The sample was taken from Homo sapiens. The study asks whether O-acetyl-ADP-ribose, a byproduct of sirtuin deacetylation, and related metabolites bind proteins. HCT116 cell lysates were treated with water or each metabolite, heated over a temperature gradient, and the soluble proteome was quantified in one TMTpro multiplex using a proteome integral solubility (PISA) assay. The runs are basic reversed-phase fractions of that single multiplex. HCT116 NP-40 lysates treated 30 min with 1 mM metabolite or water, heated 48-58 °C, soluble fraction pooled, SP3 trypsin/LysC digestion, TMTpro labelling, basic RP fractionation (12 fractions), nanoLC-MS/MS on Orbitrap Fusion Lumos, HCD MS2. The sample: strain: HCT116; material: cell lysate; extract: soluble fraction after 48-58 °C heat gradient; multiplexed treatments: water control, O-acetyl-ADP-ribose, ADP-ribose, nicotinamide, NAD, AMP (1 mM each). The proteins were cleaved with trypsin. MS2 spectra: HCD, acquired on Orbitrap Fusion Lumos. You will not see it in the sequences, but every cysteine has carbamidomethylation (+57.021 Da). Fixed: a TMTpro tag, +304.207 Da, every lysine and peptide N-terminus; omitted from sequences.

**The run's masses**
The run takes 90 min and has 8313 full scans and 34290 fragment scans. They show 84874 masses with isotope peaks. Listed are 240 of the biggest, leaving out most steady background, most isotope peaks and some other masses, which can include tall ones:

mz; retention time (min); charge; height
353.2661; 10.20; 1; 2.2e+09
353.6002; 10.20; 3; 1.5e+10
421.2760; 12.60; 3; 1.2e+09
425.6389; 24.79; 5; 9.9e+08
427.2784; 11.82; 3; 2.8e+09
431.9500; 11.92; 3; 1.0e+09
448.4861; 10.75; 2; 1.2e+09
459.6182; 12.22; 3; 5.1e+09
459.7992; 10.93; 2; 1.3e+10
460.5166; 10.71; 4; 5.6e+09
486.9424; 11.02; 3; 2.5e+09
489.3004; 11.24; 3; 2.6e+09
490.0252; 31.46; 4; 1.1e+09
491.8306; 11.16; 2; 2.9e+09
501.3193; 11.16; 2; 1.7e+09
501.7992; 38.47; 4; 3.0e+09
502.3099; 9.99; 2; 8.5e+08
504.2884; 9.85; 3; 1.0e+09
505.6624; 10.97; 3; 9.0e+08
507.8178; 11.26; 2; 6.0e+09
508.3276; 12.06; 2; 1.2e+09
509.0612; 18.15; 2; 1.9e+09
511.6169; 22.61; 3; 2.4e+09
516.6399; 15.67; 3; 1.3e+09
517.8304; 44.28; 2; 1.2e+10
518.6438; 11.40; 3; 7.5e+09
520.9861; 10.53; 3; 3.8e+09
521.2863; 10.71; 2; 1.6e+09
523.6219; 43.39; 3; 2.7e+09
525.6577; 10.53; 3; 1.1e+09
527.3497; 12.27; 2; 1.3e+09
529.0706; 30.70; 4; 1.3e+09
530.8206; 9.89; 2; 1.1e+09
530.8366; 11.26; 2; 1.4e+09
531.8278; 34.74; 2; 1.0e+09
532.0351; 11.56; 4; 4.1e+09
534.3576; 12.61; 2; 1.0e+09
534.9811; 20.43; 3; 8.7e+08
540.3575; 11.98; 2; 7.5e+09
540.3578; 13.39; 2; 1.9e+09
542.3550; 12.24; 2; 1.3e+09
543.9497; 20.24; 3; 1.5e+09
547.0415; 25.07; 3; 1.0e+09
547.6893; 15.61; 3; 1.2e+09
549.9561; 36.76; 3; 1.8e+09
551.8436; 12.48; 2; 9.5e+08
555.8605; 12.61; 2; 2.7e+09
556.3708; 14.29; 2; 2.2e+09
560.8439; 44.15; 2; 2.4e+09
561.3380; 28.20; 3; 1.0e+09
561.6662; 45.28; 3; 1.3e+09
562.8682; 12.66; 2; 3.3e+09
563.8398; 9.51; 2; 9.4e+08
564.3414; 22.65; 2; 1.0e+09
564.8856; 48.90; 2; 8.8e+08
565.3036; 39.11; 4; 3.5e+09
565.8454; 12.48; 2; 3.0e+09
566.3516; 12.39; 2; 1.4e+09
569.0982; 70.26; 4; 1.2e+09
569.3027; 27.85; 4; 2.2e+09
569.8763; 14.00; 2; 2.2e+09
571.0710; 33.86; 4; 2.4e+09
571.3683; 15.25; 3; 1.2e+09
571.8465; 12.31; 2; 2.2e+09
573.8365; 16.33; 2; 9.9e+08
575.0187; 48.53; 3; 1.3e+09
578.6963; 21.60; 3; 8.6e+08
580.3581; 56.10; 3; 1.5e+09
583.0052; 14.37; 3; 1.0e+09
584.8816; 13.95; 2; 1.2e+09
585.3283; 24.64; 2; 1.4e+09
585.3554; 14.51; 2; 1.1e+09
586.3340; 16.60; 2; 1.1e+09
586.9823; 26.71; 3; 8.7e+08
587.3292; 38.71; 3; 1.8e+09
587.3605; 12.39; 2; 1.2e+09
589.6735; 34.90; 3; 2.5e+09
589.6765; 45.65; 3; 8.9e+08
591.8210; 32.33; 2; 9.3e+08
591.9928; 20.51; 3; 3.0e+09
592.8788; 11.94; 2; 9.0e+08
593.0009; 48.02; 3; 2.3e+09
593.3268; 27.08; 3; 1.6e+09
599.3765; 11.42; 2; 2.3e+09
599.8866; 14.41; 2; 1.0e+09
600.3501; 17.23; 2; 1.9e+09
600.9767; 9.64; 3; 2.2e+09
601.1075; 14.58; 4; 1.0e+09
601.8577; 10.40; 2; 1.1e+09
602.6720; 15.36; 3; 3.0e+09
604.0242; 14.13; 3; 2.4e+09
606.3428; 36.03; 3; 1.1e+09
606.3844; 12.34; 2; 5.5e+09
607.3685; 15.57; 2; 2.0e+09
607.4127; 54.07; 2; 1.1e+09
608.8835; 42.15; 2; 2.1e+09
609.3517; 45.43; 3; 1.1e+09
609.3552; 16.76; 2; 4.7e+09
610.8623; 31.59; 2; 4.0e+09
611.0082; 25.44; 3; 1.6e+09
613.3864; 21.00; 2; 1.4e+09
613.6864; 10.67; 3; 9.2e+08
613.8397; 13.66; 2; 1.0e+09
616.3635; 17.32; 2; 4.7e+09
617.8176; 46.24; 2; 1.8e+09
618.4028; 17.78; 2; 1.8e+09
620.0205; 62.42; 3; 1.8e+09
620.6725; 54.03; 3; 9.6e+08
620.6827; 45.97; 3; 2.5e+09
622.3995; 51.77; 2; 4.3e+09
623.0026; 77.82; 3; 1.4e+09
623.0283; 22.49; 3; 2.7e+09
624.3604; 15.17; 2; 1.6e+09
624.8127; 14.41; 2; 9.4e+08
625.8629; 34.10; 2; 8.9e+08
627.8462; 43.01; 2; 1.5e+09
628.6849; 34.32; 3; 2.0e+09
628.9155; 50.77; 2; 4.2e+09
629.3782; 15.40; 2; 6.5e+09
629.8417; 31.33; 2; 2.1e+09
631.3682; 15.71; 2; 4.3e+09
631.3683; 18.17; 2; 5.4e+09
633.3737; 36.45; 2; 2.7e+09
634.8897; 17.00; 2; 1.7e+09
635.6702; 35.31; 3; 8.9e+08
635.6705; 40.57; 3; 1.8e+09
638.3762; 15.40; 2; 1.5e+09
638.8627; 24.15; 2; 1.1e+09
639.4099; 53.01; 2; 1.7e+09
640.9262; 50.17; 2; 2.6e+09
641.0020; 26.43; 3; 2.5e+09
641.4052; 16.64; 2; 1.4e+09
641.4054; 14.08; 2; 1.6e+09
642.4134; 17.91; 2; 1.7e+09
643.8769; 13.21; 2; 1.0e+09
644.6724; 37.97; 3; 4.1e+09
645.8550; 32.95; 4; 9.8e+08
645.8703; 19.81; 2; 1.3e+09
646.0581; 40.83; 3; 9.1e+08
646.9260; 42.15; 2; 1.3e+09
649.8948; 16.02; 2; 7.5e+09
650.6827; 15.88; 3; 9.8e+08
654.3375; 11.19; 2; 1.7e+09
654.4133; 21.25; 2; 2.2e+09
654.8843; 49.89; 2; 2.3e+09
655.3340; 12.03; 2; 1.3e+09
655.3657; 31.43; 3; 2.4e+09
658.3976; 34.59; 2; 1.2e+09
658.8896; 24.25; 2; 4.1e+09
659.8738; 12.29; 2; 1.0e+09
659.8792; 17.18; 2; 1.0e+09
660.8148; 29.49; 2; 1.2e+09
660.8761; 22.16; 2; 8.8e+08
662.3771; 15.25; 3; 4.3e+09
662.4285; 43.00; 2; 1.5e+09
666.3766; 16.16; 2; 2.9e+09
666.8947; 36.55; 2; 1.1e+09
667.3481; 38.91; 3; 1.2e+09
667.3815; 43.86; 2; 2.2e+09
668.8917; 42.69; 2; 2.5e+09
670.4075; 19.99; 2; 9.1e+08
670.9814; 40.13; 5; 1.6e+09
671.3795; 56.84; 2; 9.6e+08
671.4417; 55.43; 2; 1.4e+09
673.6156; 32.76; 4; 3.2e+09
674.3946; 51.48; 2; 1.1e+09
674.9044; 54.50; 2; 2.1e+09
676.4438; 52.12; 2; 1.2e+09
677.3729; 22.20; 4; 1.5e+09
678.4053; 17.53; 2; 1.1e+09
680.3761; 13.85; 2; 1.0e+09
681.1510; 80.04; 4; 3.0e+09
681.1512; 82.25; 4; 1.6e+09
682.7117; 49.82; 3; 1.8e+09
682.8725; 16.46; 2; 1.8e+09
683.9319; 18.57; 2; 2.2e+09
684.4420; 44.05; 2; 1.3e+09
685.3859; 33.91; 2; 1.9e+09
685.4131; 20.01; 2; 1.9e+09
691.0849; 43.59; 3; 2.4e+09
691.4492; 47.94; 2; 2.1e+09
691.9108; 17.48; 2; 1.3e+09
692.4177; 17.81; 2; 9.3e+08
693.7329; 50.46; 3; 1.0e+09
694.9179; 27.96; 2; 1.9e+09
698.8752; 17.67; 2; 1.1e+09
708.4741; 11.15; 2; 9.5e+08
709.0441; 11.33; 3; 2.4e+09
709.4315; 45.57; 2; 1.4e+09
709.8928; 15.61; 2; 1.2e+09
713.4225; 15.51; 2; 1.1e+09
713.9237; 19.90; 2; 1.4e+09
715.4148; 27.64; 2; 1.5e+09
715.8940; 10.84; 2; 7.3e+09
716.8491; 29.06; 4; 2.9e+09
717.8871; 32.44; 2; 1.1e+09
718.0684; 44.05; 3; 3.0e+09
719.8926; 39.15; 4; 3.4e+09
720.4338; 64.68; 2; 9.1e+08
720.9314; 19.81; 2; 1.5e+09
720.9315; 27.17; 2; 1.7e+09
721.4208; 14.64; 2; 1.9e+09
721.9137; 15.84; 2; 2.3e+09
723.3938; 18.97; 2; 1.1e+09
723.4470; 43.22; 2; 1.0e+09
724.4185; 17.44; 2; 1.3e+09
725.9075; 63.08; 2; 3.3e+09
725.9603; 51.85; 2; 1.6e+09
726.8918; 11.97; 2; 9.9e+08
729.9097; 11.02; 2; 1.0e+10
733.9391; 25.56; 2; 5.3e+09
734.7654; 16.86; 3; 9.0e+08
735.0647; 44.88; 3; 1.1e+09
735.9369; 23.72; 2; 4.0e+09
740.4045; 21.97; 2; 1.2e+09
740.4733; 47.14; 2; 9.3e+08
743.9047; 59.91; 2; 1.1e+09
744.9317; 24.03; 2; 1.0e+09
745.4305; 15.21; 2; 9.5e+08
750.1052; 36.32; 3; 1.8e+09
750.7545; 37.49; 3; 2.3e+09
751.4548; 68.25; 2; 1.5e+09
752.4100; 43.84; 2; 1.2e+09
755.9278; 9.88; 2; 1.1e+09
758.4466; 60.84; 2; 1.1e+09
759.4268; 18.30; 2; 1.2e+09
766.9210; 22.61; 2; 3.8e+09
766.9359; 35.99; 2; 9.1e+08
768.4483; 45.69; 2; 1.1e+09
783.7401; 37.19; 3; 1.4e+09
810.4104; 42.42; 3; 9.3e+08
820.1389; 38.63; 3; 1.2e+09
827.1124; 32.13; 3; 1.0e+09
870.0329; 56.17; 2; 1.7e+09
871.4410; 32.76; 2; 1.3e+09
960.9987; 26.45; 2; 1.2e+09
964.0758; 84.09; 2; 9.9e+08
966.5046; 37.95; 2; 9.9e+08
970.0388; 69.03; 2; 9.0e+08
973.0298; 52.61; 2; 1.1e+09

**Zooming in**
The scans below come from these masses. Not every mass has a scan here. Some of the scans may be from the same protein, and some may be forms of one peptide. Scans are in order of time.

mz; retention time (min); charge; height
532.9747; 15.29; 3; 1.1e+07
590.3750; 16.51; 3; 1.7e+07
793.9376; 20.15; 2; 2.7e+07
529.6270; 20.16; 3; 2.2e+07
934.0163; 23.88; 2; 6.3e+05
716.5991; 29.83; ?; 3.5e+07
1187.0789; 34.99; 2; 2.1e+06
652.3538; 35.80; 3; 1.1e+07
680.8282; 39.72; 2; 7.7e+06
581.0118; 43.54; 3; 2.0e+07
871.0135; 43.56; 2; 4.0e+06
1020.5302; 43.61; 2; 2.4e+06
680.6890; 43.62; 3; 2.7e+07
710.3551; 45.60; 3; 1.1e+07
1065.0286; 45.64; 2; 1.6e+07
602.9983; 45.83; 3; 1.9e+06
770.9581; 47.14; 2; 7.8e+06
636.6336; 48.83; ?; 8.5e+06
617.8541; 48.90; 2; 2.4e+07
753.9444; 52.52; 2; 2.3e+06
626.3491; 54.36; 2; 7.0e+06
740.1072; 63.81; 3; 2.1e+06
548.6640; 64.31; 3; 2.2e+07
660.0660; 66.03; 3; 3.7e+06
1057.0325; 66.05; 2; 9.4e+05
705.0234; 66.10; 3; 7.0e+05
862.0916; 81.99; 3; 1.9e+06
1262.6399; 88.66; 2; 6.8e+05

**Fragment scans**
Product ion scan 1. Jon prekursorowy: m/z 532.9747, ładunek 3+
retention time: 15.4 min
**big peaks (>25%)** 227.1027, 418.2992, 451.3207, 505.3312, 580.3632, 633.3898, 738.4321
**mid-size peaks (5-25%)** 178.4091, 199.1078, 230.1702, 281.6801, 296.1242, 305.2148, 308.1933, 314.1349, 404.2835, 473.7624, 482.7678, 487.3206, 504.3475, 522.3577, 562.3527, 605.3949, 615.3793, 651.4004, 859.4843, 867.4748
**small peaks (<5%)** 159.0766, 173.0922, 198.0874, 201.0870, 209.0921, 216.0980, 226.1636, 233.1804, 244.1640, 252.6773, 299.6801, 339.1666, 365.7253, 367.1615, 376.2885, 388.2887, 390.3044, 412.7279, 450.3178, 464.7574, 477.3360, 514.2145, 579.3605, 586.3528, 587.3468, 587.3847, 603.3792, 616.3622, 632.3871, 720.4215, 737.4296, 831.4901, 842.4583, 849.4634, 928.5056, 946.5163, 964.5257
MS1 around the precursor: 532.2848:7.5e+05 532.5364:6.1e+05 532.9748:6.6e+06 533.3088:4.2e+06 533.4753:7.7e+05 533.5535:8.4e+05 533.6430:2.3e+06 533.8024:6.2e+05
Proposed sequence: LSQPESAEK - firm
From: Apoptotic chromatin condensation inducer in the nucleus (ACIN1, Q9UKV3)
Identified fragments: y1 = 451.3207 | y1++ = 226.1636 | y2 = 580.3632 | y3 = 651.4004 | y4 = 738.4321 | y5 = 867.4748 | y6 = 964.5257 | y6++ = 482.7678 | b1 = 418.2992 | b2 = 505.3312 | b3 = 633.3898 | b5 = 859.4843 | b6 = 946.5163 | y2-H2O = 562.3527 | y2-H2O++ = 281.6801 | y4-H2O = 720.4215 | y5-H2O = 849.4634 | y6-H2O++ = 473.7624 | b2-H2O = 487.3206 | b3-H2O = 615.3793 | b3-NH3 = 616.3622 | b5-NH3 = 842.4583 | b6-H2O = 928.5056 | a1 = 390.3044 | a2 = 477.3360 | a3 = 605.3949 | a5 = 831.4901 | SA internal = 159.0766 | AE-CO internal = 173.0922 | SQ-H2O internal = 198.0874 | PE-CO internal = 199.1078 | AE internal = 201.0870 | PE-H2O internal = 209.0921 | SQ internal = 216.0980 | PE internal = 227.1027 | PES-H2O internal = 296.1242 | PES internal = 314.1349 | PESAE internal = 514.2145 | cleaved tag = 305.2148

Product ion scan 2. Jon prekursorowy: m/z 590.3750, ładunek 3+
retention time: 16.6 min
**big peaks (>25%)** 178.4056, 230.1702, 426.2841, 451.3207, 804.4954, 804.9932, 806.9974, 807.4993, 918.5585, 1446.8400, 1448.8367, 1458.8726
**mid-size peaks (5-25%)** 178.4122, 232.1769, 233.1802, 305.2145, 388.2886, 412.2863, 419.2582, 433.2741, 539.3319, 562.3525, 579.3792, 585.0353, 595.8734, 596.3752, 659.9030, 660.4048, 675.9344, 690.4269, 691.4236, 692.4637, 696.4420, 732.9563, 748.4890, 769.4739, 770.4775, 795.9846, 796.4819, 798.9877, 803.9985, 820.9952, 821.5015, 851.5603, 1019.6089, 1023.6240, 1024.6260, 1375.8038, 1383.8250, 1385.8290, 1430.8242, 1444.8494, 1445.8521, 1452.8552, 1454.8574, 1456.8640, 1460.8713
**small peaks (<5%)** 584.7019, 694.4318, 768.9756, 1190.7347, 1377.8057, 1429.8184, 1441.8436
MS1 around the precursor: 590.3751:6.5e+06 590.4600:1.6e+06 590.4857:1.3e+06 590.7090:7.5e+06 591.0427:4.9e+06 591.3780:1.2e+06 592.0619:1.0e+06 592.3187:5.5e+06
Proposed sequence: NKPELQK - firm
From: Protein FAM107B (FAM107B, Q9H098)
Identified fragments: y1 = 451.3207 | y2 = 579.3792 | y3 = 692.4637 | y4 = 821.5015 | y5 = 918.5585 | y6++ = 675.9344 | b1 = 419.2582 | b2 = 851.5603 | b2++ = 426.2841 | b4++ = 539.3319 | b5 = 1190.7347 | b5++ = 595.8734 | b6++ = 659.9030 | y2-NH3 = 562.3525 | precursor-NH3+++ = 584.7019 | cleaved tag = 305.2145 | precursor-NH3+++ iso1 = 585.0353 | b5++ iso1 = 596.3752 | b6++ iso1 = 660.4048

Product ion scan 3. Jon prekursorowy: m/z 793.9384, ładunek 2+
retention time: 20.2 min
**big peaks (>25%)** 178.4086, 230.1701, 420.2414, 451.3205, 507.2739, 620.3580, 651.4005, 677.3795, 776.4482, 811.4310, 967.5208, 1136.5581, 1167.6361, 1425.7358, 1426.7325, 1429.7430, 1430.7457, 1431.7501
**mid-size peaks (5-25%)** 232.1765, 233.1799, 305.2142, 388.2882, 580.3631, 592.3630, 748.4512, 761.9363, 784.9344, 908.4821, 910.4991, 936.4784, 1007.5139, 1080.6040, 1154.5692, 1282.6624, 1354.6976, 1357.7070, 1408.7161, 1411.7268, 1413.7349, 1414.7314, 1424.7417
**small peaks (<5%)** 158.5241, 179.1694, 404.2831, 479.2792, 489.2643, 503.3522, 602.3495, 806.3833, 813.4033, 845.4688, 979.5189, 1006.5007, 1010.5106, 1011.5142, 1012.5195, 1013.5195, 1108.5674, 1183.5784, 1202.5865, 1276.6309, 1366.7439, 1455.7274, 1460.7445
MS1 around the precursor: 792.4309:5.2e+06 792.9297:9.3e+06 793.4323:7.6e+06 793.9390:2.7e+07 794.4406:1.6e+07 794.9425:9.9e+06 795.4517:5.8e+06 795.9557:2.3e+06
Proposed sequence: DSIGVCAEK - firm
From: Cytokine receptor-like factor 3 (CRLF3, Q8IUI8)
Identified fragments: y1 = 451.3205 | y2 = 580.3631 | y3 = 651.4005 | y4 = 811.4310 | y5 = 910.4991 | y6 = 967.5208 | y7 = 1080.6040 | y8 = 1167.6361 | b1 = 420.2414 | b2 = 507.2739 | b3 = 620.3580 | b4 = 677.3795 | b5 = 776.4482 | b6 = 936.4784 | b7 = 1007.5139 | b8 = 1136.5581 | b2-H2O = 489.2643 | b3-H2O = 602.3495 | a2 = 479.2792 | a3 = 592.3630 | a5 = 748.4512 | a6 = 908.4821 | a7 = 979.5189 | a8 = 1108.5674 | precursor-H2O++ = 784.9344 | cleaved tag = 305.2142

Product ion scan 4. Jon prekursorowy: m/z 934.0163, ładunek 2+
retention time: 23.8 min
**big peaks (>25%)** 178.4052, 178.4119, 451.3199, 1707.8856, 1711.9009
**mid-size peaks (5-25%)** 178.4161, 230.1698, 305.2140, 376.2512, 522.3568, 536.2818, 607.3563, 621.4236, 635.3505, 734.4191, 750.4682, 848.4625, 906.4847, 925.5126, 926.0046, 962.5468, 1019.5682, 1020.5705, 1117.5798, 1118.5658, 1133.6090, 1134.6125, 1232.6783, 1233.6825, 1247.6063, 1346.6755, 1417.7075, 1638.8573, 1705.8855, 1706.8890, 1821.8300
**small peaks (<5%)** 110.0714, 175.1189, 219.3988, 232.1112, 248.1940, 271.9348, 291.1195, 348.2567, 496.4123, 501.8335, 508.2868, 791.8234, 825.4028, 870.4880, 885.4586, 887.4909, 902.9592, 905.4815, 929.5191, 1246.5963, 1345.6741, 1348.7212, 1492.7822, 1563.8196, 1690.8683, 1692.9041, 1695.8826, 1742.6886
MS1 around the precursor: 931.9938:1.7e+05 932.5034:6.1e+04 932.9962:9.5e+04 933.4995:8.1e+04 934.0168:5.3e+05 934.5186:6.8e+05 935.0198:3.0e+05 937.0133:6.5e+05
Proposed sequence: ACVVNGPDEVAK - firm
From: Isoform 2 of F-box only protein 38 (FBXO38, Q6PIJ6-2)
Identified fragments: y1 = 451.3199 | y2 = 522.3568 | y3 = 621.4236 | y4 = 750.4682 | y6 = 962.5468 | y7 = 1019.5682 | y8 = 1133.6090 | y9 = 1232.6783 | b1 = 376.2512 | b2 = 536.2818 | b3 = 635.3505 | b4 = 734.4191 | b5 = 848.4625 | b6 = 905.4815 | b9 = 1246.5963 | b10 = 1345.6741 | a1 = 348.2567 | a2 = 508.2868 | a3 = 607.3563 | cleaved tag = 305.2140 | y7 iso1 = 1020.5705 | y8 iso1 = 1134.6125 | y9 iso1 = 1233.6825

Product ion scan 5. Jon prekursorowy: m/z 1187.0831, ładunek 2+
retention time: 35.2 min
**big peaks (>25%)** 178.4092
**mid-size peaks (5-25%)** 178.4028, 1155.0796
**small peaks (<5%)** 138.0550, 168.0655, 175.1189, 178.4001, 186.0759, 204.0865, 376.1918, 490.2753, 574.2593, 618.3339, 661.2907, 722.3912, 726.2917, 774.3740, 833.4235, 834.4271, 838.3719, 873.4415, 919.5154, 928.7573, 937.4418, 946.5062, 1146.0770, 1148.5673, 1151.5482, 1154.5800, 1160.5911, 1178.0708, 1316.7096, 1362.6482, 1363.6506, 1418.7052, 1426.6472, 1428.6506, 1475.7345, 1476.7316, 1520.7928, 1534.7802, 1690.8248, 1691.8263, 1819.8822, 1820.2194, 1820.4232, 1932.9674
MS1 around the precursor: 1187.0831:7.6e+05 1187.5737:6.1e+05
Proposed sequence: unassigned

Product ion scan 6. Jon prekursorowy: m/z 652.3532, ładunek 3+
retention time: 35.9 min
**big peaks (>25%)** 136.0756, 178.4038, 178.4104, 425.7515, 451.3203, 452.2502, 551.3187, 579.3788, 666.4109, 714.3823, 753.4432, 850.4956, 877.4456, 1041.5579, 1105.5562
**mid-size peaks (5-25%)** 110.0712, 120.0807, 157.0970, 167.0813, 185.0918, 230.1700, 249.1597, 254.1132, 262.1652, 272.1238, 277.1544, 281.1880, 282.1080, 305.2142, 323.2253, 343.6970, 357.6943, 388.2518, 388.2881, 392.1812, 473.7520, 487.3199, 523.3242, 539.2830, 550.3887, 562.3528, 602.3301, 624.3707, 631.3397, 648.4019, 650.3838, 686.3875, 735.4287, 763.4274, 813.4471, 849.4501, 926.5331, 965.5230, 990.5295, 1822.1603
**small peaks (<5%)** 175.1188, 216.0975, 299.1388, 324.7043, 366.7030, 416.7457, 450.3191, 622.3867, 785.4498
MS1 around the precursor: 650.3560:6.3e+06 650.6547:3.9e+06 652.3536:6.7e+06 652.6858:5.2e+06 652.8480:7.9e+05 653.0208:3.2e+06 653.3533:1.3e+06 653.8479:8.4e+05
Proposed sequence: M[Oxidation]VYYLDPSSQK - firm
From: N-alpha-acetyltransferase 15, NatA auxiliary subunit (NAA15, Q9BXJ9)
Identified fragments: y1 = 451.3203 | y2 = 579.3788 | y3 = 666.4109 | y4 = 753.4432 | y5 = 850.4956 | y5++ = 425.7515 | y6 = 965.5230 | b1 = 452.2502 | b2 = 551.3187 | b3 = 714.3823 | b4 = 877.4456 | b5 = 990.5295 | b6 = 1105.5562 | y2-NH3 = 562.3528 | y3-H2O = 648.4019 | y3-H2O++ = 324.7043 | y4-H2O = 735.4287 | y5-H2O++ = 416.7457 | b2-CH4SO = 487.3199 | b3-CH4SO = 650.3838 | b4-CH4SO = 813.4471 | b5-CH4SO = 926.5331 | b6-CH4SO = 1041.5579 | a2 = 523.3242 | a3 = 686.3875 | a4 = 849.4501 | PS-CO internal = 157.0970 | PS-H2O internal = 167.0813 | PS internal = 185.0918 | SQ internal = 216.0975 | YL-CO internal = 249.1597 | PSS-H2O internal = 254.1132 | PSS internal = 272.1238 | YL internal = 277.1544 | YLD internal = 392.1812 | VYYL internal = 539.2830 | immonium Y = 136.0756 | cleaved tag = 305.2142

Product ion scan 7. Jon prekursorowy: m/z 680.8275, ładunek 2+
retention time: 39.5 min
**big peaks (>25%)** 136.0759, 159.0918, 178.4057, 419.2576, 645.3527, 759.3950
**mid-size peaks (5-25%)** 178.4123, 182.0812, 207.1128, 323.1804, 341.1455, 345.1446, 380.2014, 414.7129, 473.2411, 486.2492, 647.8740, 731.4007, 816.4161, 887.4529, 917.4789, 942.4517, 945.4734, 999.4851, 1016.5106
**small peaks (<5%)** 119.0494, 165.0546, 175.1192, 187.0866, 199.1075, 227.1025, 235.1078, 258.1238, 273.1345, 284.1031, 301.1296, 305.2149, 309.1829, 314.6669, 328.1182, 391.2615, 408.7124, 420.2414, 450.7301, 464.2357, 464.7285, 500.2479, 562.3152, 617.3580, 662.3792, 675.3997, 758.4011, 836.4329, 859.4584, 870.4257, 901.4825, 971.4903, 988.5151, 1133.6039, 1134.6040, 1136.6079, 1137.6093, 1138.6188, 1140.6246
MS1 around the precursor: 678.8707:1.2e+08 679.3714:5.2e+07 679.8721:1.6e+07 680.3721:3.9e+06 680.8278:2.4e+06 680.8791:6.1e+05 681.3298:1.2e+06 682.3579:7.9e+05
Proposed sequence: NPENWAYY - firm
From: N-alpha-acetyltransferase 15, NatA auxiliary subunit (NAA15, Q9BXJ9)
Identified fragments: y1 = 182.0812 | y2 = 345.1446 | b1 = 419.2576 | b3 = 645.3527 | b4 = 759.3950 | b5 = 945.4734 | b6 = 1016.5106 | b6-NH3 = 999.4851 | a1 = 391.2615 | a3 = 617.3580 | a4 = 731.4007 | a5 = 917.4789 | a6 = 988.5151 | PE-CO internal = 199.1075 | AY-CO internal = 207.1128 | PE internal = 227.1025 | AY internal = 235.1078 | WA internal = 258.1238 | NW-CO internal = 273.1345 | NW internal = 301.1296 | PEN internal = 341.1455 | immonium Y = 136.0759 | immonium W = 159.0918 | cleaved tag = 305.2149

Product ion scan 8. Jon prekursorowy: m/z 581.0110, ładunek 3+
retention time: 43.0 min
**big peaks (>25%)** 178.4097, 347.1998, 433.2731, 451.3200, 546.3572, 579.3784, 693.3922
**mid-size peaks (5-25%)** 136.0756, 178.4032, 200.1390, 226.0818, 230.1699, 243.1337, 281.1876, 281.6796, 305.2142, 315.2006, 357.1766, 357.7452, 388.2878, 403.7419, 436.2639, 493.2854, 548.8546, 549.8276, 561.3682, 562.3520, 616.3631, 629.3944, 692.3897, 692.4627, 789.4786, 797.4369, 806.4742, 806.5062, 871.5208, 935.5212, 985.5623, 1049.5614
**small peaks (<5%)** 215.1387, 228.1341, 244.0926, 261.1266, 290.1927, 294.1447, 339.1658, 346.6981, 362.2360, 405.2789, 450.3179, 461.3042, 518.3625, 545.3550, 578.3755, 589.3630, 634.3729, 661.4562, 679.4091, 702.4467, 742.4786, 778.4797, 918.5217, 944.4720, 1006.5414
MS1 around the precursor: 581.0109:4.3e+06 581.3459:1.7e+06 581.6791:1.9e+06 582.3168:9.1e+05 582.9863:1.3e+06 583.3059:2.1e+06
Proposed sequence: GALM[Oxidation]LENLQK - firm
From: Apoptotic chromatin condensation inducer in the nucleus (ACIN1, Q9UKV3)
Identified fragments: y1 = 451.3200 | y2 = 579.3784 | y2++ = 290.1927 | y3 = 692.4627 | y4 = 806.5062 | b1 = 362.2360 | b2 = 433.2731 | b3 = 546.3572 | b4 = 693.3922 | b5 = 806.4742 | b6 = 935.5212 | b7 = 1049.5614 | y2-H2O = 561.3682 | y2-NH3 = 562.3520 | y2-NH3++ = 281.6796 | y4-NH3 = 789.4786 | y5-NH3 = 918.5217 | b4-CH4SO = 629.3944 | b5-CH4SO = 742.4786 | b6-CH4SO = 871.5208 | b7-CH4SO = 985.5623 | a2 = 405.2789 | a3 = 518.3625 | a5 = 778.4797 | NL-CO internal = 200.1390 | LE-CO internal = 215.1387 | EN-H2O internal = 226.0818 | NL internal = 228.1341 | LE internal = 243.1337 | EN internal = 244.0926 | LM[Oxidation] internal = 261.1266 | LEN-H2O internal = 339.1658 | LEN internal = 357.1766 | cleaved tag = 305.2142

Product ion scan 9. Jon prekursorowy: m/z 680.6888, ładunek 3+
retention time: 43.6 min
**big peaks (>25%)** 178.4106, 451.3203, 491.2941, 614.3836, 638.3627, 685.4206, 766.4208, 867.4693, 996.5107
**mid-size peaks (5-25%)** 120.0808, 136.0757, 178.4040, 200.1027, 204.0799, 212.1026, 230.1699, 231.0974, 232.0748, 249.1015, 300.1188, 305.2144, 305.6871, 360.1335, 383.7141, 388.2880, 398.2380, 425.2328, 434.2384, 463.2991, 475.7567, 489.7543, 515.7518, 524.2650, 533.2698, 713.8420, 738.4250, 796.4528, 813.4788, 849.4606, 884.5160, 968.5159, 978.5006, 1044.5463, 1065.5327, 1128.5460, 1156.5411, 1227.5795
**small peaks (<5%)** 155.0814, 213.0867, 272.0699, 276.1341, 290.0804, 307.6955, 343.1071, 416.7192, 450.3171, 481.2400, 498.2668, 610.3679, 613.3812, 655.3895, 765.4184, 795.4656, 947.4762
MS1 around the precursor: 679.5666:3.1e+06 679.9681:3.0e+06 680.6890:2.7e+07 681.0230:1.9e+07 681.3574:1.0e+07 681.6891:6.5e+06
Proposed sequence: WFQTECAQAYK - firm
From: N-alpha-acetyltransferase 15, NatA auxiliary subunit (NAA15, Q9BXJ9)
Identified fragments: y1 = 451.3203 | y2 = 614.3836 | y2++ = 307.6955 | y3 = 685.4206 | y4 = 813.4788 | y5 = 884.5160 | y6 = 1044.5463 | b1 = 491.2941 | b2 = 638.3627 | b3 = 766.4208 | b4 = 867.4693 | b5 = 996.5107 | b6 = 1156.5411 | b7 = 1227.5795 | y4-H2O = 795.4656 | y4-NH3 = 796.4528 | b4-H2O = 849.4606 | b5-H2O = 978.5006 | a1 = 463.2991 | a2 = 610.3679 | a3 = 738.4250 | a5 = 968.5159 | a6 = 1128.5460 | AQ internal = 200.1027 | CA-CO internal = 204.0799 | TE-H2O internal = 213.0867 | TE internal = 231.0974 | CA internal = 232.0748 | EC-H2O internal = 272.0699 | FQ internal = 276.1341 | EC internal = 290.0804 | CAQ internal = 360.1335 | immonium F = 120.0808 | immonium Y = 136.0757 | cleaved tag = 305.2144

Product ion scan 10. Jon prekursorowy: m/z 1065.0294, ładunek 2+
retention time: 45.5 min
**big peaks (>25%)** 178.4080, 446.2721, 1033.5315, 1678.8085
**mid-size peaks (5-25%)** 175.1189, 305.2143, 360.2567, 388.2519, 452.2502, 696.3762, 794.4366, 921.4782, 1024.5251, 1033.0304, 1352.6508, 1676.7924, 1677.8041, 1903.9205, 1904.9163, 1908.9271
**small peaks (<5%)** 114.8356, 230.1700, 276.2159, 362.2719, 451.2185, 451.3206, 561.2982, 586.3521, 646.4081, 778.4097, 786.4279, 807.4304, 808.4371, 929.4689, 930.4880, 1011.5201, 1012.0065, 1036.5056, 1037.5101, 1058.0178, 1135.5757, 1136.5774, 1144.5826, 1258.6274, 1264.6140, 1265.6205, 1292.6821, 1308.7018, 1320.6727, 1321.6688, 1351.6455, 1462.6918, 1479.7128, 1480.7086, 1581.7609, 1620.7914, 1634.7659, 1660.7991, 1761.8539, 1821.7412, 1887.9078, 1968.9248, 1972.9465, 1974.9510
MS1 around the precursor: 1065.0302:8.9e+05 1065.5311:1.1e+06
Proposed sequence: M[Oxidation]PTQSEVDNVFDTGLR - firm
From: Autophagy-related protein 101 (ATG101, Q9BSB4)
Identified fragments: y1 = 175.1189 | y4 = 446.2721 | y5 = 561.2982 | y7 = 807.4304 | y8 = 921.4782 | y9 = 1036.5056 | y10 = 1135.5757 | y11 = 1264.6140 | y12 = 1351.6455 | y13 = 1479.7128 | y15 = 1677.8041 | b1 = 452.2502 | b4 = 778.4097 | y13-NH3 = 1462.6918 | b3-CH4SO = 586.3521 | b6-CH4SO = 930.4880 | b8-CH4SO = 1144.5826 | b9-CH4SO = 1258.6274 | precursor-CH4SO++ = 1033.0304 | cleaved tag = 305.2143 | y9 iso1 = 1037.5101 | y10 iso1 = 1136.5774 | y11 iso1 = 1265.6205 | y13 iso1 = 1480.7086

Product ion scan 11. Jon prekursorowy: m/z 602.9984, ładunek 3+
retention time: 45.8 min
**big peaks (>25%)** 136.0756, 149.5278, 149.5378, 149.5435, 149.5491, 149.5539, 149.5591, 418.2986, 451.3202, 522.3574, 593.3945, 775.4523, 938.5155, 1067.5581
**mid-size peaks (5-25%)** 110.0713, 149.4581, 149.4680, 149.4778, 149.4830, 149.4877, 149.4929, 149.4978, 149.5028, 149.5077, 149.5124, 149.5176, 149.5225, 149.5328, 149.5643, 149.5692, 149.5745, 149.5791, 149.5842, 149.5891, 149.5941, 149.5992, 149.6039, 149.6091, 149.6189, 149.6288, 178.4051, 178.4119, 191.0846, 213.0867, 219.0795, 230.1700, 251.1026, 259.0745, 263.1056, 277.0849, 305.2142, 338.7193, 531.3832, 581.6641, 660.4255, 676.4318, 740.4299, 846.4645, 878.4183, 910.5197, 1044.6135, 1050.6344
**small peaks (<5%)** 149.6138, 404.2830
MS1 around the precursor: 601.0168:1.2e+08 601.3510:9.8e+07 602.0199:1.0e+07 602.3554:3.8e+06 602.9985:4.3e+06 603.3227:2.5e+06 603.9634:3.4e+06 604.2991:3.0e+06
Proposed sequence: LLEDYEM[Oxidation]AAK - firm
From: N-alpha-acetyltransferase 15, NatA auxiliary subunit (NAA15, Q9BXJ9)
Identified fragments: y1 = 451.3202 | y2 = 522.3574 | y3 = 593.3945 | y4 = 740.4299 | b1 = 418.2986 | b2 = 531.3832 | b3 = 660.4255 | b4 = 775.4523 | b5 = 938.5155 | b6 = 1067.5581 | y4-CH4SO = 676.4318 | a5 = 910.5197 | precursor-CH4SO+++ = 581.6641 | immonium Y = 136.0756 | cleaved tag = 305.2142

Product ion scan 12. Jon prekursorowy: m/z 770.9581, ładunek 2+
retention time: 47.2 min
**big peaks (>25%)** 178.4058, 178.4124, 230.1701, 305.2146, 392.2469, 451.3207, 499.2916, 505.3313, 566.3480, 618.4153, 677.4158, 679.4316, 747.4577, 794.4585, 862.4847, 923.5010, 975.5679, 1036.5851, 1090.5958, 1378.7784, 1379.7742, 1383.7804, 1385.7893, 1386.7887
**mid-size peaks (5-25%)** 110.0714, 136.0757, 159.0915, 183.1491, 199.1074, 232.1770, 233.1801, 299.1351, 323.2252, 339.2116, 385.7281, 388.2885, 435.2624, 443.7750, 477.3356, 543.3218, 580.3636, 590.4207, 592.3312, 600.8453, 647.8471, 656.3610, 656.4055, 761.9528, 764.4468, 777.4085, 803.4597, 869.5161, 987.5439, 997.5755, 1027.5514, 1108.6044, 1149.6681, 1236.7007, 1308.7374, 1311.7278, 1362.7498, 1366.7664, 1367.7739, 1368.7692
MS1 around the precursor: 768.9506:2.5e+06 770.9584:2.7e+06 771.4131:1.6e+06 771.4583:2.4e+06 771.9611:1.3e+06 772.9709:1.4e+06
Proposed sequence: SLIEDIDK - firm
From: U6 snRNA-associated Sm-like protein LSm1 (LSM1, O15116)
Identified fragments: y1 = 451.3207 | y2 = 566.3480 | y3 = 679.4316 | y4 = 794.4585 | y5 = 923.5010 | y6 = 1036.5851 | y7 = 1149.6681 | b1 = 392.2469 | b2 = 505.3313 | b3 = 618.4153 | b4 = 747.4577 | b5 = 862.4847 | b6 = 975.5679 | b7 = 1090.5958 | a2 = 477.3356 | a3 = 590.4207 | precursor-H2O++ = 761.9528 | cleaved tag = 305.2146

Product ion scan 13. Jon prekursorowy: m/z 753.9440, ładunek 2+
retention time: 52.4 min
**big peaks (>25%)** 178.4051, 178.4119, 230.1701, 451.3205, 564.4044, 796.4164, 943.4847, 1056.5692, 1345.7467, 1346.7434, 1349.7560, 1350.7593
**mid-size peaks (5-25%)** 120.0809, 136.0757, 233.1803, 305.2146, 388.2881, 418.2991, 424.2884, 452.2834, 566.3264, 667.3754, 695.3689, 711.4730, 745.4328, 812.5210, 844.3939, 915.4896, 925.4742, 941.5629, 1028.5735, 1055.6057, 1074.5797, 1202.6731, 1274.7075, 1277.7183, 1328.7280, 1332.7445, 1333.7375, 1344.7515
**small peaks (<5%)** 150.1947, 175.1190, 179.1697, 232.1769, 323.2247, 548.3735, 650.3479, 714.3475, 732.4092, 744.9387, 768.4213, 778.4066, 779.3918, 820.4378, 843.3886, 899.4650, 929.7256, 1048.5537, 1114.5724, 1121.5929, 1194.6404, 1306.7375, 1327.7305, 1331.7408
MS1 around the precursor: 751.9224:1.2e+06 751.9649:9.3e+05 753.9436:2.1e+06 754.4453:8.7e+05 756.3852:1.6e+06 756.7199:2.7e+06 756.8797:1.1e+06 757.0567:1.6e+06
Proposed sequence: FNETFLK - firm
From: N-alpha-acetyltransferase 15, NatA auxiliary subunit (NAA15, Q9BXJ9)
Identified fragments: y1 = 451.3205 | y2 = 564.4044 | y3 = 711.4730 | y4 = 812.5210 | y5 = 941.5629 | y6 = 1055.6057 | b1 = 452.2834 | b2 = 566.3264 | b3 = 695.3689 | b4 = 796.4164 | b5 = 943.4847 | b6 = 1056.5692 | b4-H2O = 778.4066 | b4-NH3 = 779.3918 | b5-H2O = 925.4742 | a1 = 424.2884 | a3 = 667.3754 | a4 = 768.4213 | a5 = 915.4896 | a6 = 1028.5735 | precursor-H2O++ = 744.9387 | precursor-NH3++ = 745.4328 | immonium F = 120.0809 | cleaved tag = 305.2146

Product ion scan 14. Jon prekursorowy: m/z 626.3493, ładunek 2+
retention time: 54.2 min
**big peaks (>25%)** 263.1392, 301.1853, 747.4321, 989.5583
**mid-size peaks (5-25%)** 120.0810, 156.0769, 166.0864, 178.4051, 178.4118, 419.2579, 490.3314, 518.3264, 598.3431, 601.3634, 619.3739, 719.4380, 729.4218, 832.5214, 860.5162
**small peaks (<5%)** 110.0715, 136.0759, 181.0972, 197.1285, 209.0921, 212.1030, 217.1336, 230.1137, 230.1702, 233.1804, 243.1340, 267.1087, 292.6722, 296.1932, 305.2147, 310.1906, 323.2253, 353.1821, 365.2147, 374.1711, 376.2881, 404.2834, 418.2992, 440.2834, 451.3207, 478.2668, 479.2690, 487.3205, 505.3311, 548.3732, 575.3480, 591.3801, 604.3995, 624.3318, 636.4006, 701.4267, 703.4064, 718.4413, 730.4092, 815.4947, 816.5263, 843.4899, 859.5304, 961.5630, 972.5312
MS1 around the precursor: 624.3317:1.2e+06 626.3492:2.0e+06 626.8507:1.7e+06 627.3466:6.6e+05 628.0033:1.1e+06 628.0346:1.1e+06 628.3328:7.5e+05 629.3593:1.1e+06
Proposed sequence: NVTQIEPF - firm
From: Targeting protein for Xklp2 (TPX2, Q9ULW0)
Identified fragments: y1 = 166.0864 | y2 = 263.1392 | b1 = 419.2579 | b2 = 518.3264 | b3 = 619.3739 | b4 = 747.4321 | b5 = 860.5162 | b6 = 989.5583 | y3-H2O = 374.1711 | b3-H2O = 601.3634 | b4-H2O = 729.4218 | b4-NH3 = 730.4092 | b5-NH3 = 843.4899 | b6-NH3 = 972.5312 | a2 = 490.3314 | a3 = 591.3801 | a4 = 719.4380 | a5 = 832.5214 | a6 = 961.5630 | TQ-H2O internal = 212.1030 | TQ internal = 230.1137 | IE internal = 243.1340 | immonium F = 120.0810 | cleaved tag = 305.2147

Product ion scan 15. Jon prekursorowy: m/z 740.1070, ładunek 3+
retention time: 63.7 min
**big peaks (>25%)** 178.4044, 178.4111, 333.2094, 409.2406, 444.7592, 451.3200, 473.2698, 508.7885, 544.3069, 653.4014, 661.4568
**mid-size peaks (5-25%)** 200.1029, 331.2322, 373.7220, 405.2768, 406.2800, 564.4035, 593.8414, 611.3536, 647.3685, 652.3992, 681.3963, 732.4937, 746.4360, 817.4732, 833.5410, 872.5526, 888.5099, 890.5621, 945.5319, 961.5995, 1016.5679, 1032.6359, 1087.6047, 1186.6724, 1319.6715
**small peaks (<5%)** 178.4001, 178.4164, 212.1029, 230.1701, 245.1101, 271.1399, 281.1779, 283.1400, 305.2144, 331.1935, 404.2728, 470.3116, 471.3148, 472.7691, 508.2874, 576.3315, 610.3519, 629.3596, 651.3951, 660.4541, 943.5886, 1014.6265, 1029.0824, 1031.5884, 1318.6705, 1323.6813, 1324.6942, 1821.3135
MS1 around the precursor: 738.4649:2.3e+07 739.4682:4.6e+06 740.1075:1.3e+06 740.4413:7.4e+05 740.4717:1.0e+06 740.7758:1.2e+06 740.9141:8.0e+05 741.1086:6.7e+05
Proposed sequence: DGVAVAAGAAVAAGTAPLK - firm
From: Nucleus accumbens-associated protein 2 (NACC2, Q96BF6)
Identified fragments: y1 = 451.3200 | y2 = 564.4035 | y3 = 661.4568 | y3++ = 331.2322 | y4 = 732.4937 | y5 = 833.5410 | y6 = 890.5621 | y7 = 961.5995 | y8 = 1032.6359 | b3 = 576.3315 | b4 = 647.3685 | b5 = 746.4360 | b6 = 817.4732 | b7 = 888.5099 | b8 = 945.5319 | b9 = 1016.5679 | b10 = 1087.6047 | b11 = 1186.6724 | y6-H2O = 872.5526 | y7-H2O = 943.5886 | y8-H2O = 1014.6265 | b4-H2O = 629.3596 | AAG internal = 200.1029 | AAGA internal = 271.1399 | cleaved tag = 305.2144

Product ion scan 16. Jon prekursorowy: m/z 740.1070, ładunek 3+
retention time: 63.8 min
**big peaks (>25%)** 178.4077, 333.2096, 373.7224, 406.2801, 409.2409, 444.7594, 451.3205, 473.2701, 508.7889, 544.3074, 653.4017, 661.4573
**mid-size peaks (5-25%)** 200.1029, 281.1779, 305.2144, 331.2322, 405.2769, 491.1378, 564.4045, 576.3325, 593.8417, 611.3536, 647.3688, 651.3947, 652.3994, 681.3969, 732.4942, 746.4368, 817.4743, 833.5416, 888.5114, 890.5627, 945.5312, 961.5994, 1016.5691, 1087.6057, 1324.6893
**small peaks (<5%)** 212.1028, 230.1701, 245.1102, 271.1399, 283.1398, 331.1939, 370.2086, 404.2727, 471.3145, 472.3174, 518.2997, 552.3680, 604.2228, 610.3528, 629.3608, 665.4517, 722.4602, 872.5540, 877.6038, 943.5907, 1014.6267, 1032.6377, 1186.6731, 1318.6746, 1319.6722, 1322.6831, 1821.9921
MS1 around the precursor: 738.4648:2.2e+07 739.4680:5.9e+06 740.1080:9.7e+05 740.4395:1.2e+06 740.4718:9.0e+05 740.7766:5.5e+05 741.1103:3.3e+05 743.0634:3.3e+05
The same precursor as scan 15 and at about the same time. Shared peaks include scan 15's y2, y3, y3++, y4, y5, y6, y7 and y8.
Proposed sequence: DGVAVAAGAAVAAGTAPLK - firm
From: Nucleus accumbens-associated protein 2 (NACC2, Q96BF6)
Identified fragments: y1 = 451.3205 | y2 = 564.4045 | y3 = 661.4573 | y3++ = 331.2322 | y4 = 732.4942 | y5 = 833.5416 | y6 = 890.5627 | y7 = 961.5994 | y8 = 1032.6377 | b3 = 576.3325 | b4 = 647.3688 | b5 = 746.4368 | b6 = 817.4743 | b7 = 888.5114 | b8 = 945.5312 | b9 = 1016.5691 | b10 = 1087.6057 | b11 = 1186.6731 | y6-H2O = 872.5540 | y7-H2O = 943.5907 | y8-H2O = 1014.6267 | b4-H2O = 629.3608 | AAG internal = 200.1029 | AAGA internal = 271.1399 | cleaved tag = 305.2144

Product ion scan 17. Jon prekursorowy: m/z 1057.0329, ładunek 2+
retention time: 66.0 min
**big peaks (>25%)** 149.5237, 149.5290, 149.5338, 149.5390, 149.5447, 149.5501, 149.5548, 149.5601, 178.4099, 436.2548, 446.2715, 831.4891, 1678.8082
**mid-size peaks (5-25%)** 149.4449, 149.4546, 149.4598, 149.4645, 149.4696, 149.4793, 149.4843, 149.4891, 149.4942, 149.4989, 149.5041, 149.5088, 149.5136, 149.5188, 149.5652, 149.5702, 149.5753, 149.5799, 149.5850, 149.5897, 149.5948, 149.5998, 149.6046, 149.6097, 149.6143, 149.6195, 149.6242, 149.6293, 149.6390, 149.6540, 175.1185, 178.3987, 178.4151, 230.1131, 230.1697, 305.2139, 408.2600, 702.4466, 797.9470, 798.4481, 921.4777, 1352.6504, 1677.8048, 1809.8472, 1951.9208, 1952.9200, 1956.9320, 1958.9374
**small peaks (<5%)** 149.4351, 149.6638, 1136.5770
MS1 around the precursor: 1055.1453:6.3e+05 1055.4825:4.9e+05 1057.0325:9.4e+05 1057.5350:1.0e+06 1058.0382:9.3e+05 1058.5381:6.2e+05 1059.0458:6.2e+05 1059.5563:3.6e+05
Against scan 10, the neutral mass is about 15.99 Da lighter. Shared peaks include scan 10's y1, y4, y8 and y15. Moved by the same mass: that scan's b1 to 436.2548.
Proposed sequence: MPTQSEVDNVFDTGLR - good
From: Autophagy-related protein 101 (ATG101, Q9BSB4)
Identified fragments: y1 = 175.1185 | y4 = 446.2715 | y8 = 921.4777 | y15 = 1677.8048 | b1 = 436.2548 | a1 = 408.2600 | cleaved tag = 305.2139

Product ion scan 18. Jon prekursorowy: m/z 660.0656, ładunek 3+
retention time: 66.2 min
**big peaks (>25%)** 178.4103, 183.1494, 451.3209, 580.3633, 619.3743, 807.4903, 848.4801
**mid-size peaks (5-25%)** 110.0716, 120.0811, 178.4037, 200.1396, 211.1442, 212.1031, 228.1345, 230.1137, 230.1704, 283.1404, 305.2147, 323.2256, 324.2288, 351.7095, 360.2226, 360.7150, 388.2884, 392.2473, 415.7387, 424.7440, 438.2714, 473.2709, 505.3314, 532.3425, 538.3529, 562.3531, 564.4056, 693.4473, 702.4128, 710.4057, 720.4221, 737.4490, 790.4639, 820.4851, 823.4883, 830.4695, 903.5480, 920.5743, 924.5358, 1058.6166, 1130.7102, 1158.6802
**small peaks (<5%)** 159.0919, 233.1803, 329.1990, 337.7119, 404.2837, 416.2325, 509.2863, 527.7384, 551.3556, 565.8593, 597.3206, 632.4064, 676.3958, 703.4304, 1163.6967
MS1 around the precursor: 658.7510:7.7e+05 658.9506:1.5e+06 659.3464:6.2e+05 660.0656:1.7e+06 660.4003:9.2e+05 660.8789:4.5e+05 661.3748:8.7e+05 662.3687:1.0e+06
Proposed sequence: SLNTQPILNLEK - firm
From: MAP kinase-activating death domain protein (MADD, Q8WXG6)
Identified fragments: y1 = 451.3209 | y2 = 580.3633 | y3 = 693.4473 | y4 = 807.4903 | y5 = 920.5743 | y7 = 1130.7102 | y7++ = 565.8593 | b1 = 392.2473 | b2 = 505.3314 | b3 = 619.3743 | b4 = 720.4221 | b5 = 848.4801 | b7 = 1058.6166 | y2-H2O = 562.3531 | y4-NH3 = 790.4639 | y5-NH3 = 903.5480 | b4-H2O = 702.4128 | b5-H2O = 830.4695 | a5 = 820.4851 | PI-CO internal = 183.1494 | LN-CO internal = 200.1396 | PI internal = 211.1442 | TQ-H2O internal = 212.1031 | LN internal = 228.1345 | TQ internal = 230.1137 | PIL internal = 324.2288 | PILN internal = 438.2714 | PILNL internal = 551.3556 | cleaved tag = 305.2147

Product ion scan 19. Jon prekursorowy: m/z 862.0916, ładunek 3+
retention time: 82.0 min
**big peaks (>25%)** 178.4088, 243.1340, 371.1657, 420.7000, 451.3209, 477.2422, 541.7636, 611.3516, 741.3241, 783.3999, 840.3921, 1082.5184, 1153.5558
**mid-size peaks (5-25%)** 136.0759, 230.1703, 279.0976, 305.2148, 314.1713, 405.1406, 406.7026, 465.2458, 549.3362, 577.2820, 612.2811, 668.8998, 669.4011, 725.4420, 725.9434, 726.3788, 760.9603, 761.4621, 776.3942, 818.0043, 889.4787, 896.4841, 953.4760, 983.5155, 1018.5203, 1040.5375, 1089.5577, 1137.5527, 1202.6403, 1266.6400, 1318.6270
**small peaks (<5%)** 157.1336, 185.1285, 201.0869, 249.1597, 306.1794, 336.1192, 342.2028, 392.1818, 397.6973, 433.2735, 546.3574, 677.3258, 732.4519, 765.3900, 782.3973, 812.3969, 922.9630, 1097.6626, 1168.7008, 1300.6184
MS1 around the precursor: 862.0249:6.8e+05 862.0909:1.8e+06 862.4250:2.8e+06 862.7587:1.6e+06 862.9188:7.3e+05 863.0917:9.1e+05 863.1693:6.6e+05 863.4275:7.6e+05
Proposed sequence: CM[Oxidation]EVLEALYDGSLGDCK - firm
From: N-alpha-acetyltransferase 15, NatA auxiliary subunit (NAA15, Q9BXJ9)
Identified fragments: y1 = 451.3209 | y2 = 611.3516 | y2++ = 306.1794 | y3 = 726.3788 | y4 = 783.3999 | y5 = 896.4841 | y6 = 983.5155 | y7 = 1040.5375 | y9 = 1318.6270 | b1 = 465.2458 | b2 = 612.2811 | b3 = 741.3241 | b4 = 840.3921 | b5 = 953.4760 | b6 = 1082.5184 | b7 = 1153.5558 | b8 = 1266.6400 | y4-H2O = 765.3900 | y8-H2O = 1137.5527 | y9-H2O = 1300.6184 | b3-CH4SO = 677.3258 | b4-CH4SO = 776.3942 | b5-CH4SO = 889.4787 | b6-CH4SO = 1018.5203 | b7-CH4SO = 1089.5577 | b8-CH4SO = 1202.6403 | a4 = 812.3969 | AL-CO internal = 157.1336 | AL internal = 185.1285 | EA internal = 201.0869 | LE internal = 243.1340 | YD internal = 279.0976 | LEA internal = 314.1713 | YDG internal = 336.1192 | EVL internal = 342.2028 | LYD internal = 392.1818 | immonium Y = 136.0759 | cleaved tag = 305.2148

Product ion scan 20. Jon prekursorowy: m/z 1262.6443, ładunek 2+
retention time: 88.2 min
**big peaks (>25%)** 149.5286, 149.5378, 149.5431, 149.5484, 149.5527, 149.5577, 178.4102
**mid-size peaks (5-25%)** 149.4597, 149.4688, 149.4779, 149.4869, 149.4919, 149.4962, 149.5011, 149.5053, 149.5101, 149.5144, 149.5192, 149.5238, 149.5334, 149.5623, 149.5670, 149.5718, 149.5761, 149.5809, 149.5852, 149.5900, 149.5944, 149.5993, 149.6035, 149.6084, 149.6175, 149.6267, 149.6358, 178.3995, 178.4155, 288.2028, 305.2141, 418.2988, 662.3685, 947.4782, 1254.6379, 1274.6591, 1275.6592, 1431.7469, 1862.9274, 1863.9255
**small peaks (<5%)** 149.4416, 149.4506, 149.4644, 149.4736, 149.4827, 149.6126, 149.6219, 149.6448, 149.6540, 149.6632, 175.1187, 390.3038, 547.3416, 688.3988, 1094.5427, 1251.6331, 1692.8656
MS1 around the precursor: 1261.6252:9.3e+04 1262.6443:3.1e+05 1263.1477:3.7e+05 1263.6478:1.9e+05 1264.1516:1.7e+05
Proposed sequence: IEDGNNFGVSIQEETVAELR - good
From: Proteasome activator complex subunit 3 (PSME3, P61289)
Identified fragments: y1 = 175.1187 | y2 = 288.2028 | y6 = 688.3988 | y11 = 1274.6591 | y17 = 1862.9274 | b1 = 418.2988 | b2 = 547.3416 | b3 = 662.3685 | b6 = 947.4782 | b7 = 1094.5427 | a1 = 390.3038 | cleaved tag = 305.2141 | y11 iso1 = 1275.6592

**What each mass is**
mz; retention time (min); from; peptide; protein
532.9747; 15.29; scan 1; LSQPESAEK; ACIN1
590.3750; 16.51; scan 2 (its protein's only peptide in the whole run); NKPELQK; FAM107B (rests on one peptide)
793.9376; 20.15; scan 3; DSIGVCAEK; CRLF3
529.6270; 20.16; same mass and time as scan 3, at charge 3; DSIGVCAEK; CRLF3
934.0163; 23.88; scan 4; ACVVNGPDEVAK; FBXO38
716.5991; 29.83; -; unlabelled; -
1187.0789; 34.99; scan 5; unlabelled; -
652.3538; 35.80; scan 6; M[Oxidation]VYYLDPSSQK; NAA15
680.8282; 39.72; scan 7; NPENWAYY; NAA15
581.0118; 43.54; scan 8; GALM[Oxidation]LENLQK; ACIN1
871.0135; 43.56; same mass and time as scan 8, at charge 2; GALM[Oxidation]LENLQK; ACIN1
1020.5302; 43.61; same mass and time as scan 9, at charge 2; WFQTECAQAYK; NAA15
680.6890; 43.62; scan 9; WFQTECAQAYK; NAA15
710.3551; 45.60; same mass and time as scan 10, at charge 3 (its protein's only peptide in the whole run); M[Oxidation]PTQSEVDNVFDTGLR; ATG101 (rests on one peptide)
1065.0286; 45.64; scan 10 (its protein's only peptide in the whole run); M[Oxidation]PTQSEVDNVFDTGLR; ATG101 (rests on one peptide)
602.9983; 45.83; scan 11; LLEDYEM[Oxidation]AAK; NAA15
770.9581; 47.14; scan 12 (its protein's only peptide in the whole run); SLIEDIDK; LSM1 (rests on one peptide)
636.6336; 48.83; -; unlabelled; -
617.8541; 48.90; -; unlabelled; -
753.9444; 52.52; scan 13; FNETFLK; NAA15
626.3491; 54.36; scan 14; NVTQIEPF; TPX2
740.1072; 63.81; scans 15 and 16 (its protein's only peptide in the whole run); DGVAVAAGAAVAAGTAPLK; NACC2 (rests on one peptide)
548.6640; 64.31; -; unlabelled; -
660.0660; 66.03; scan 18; SLNTQPILNLEK; MADD
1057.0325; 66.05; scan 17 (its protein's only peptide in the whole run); MPTQSEVDNVFDTGLR; ATG101 (rests on one peptide)
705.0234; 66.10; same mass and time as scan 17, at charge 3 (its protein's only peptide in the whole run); MPTQSEVDNVFDTGLR; ATG101 (rests on one peptide)
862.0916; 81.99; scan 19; CM[Oxidation]EVLEALYDGSLGDCK; NAA15
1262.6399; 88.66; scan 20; IEDGNNFGVSIQEETVAELR; PSME3

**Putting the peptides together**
- Scans 1 and 8: 2 peptides of Apoptotic chromatin condensation inducer in the nucleus (ACIN1, Q9UKV3). These scans cover residues 104-113 and 709-717 of its 1341 residues.
- Scans 6, 7, 9, 11, 13 and 19: 6 peptides of N-alpha-acetyltransferase 15, NatA auxiliary subunit (NAA15, Q9BXJ9). These scans cover residues 160-169, 254-261, 486-496, 750-756, 771-781 and 802-818 of its 866 residues.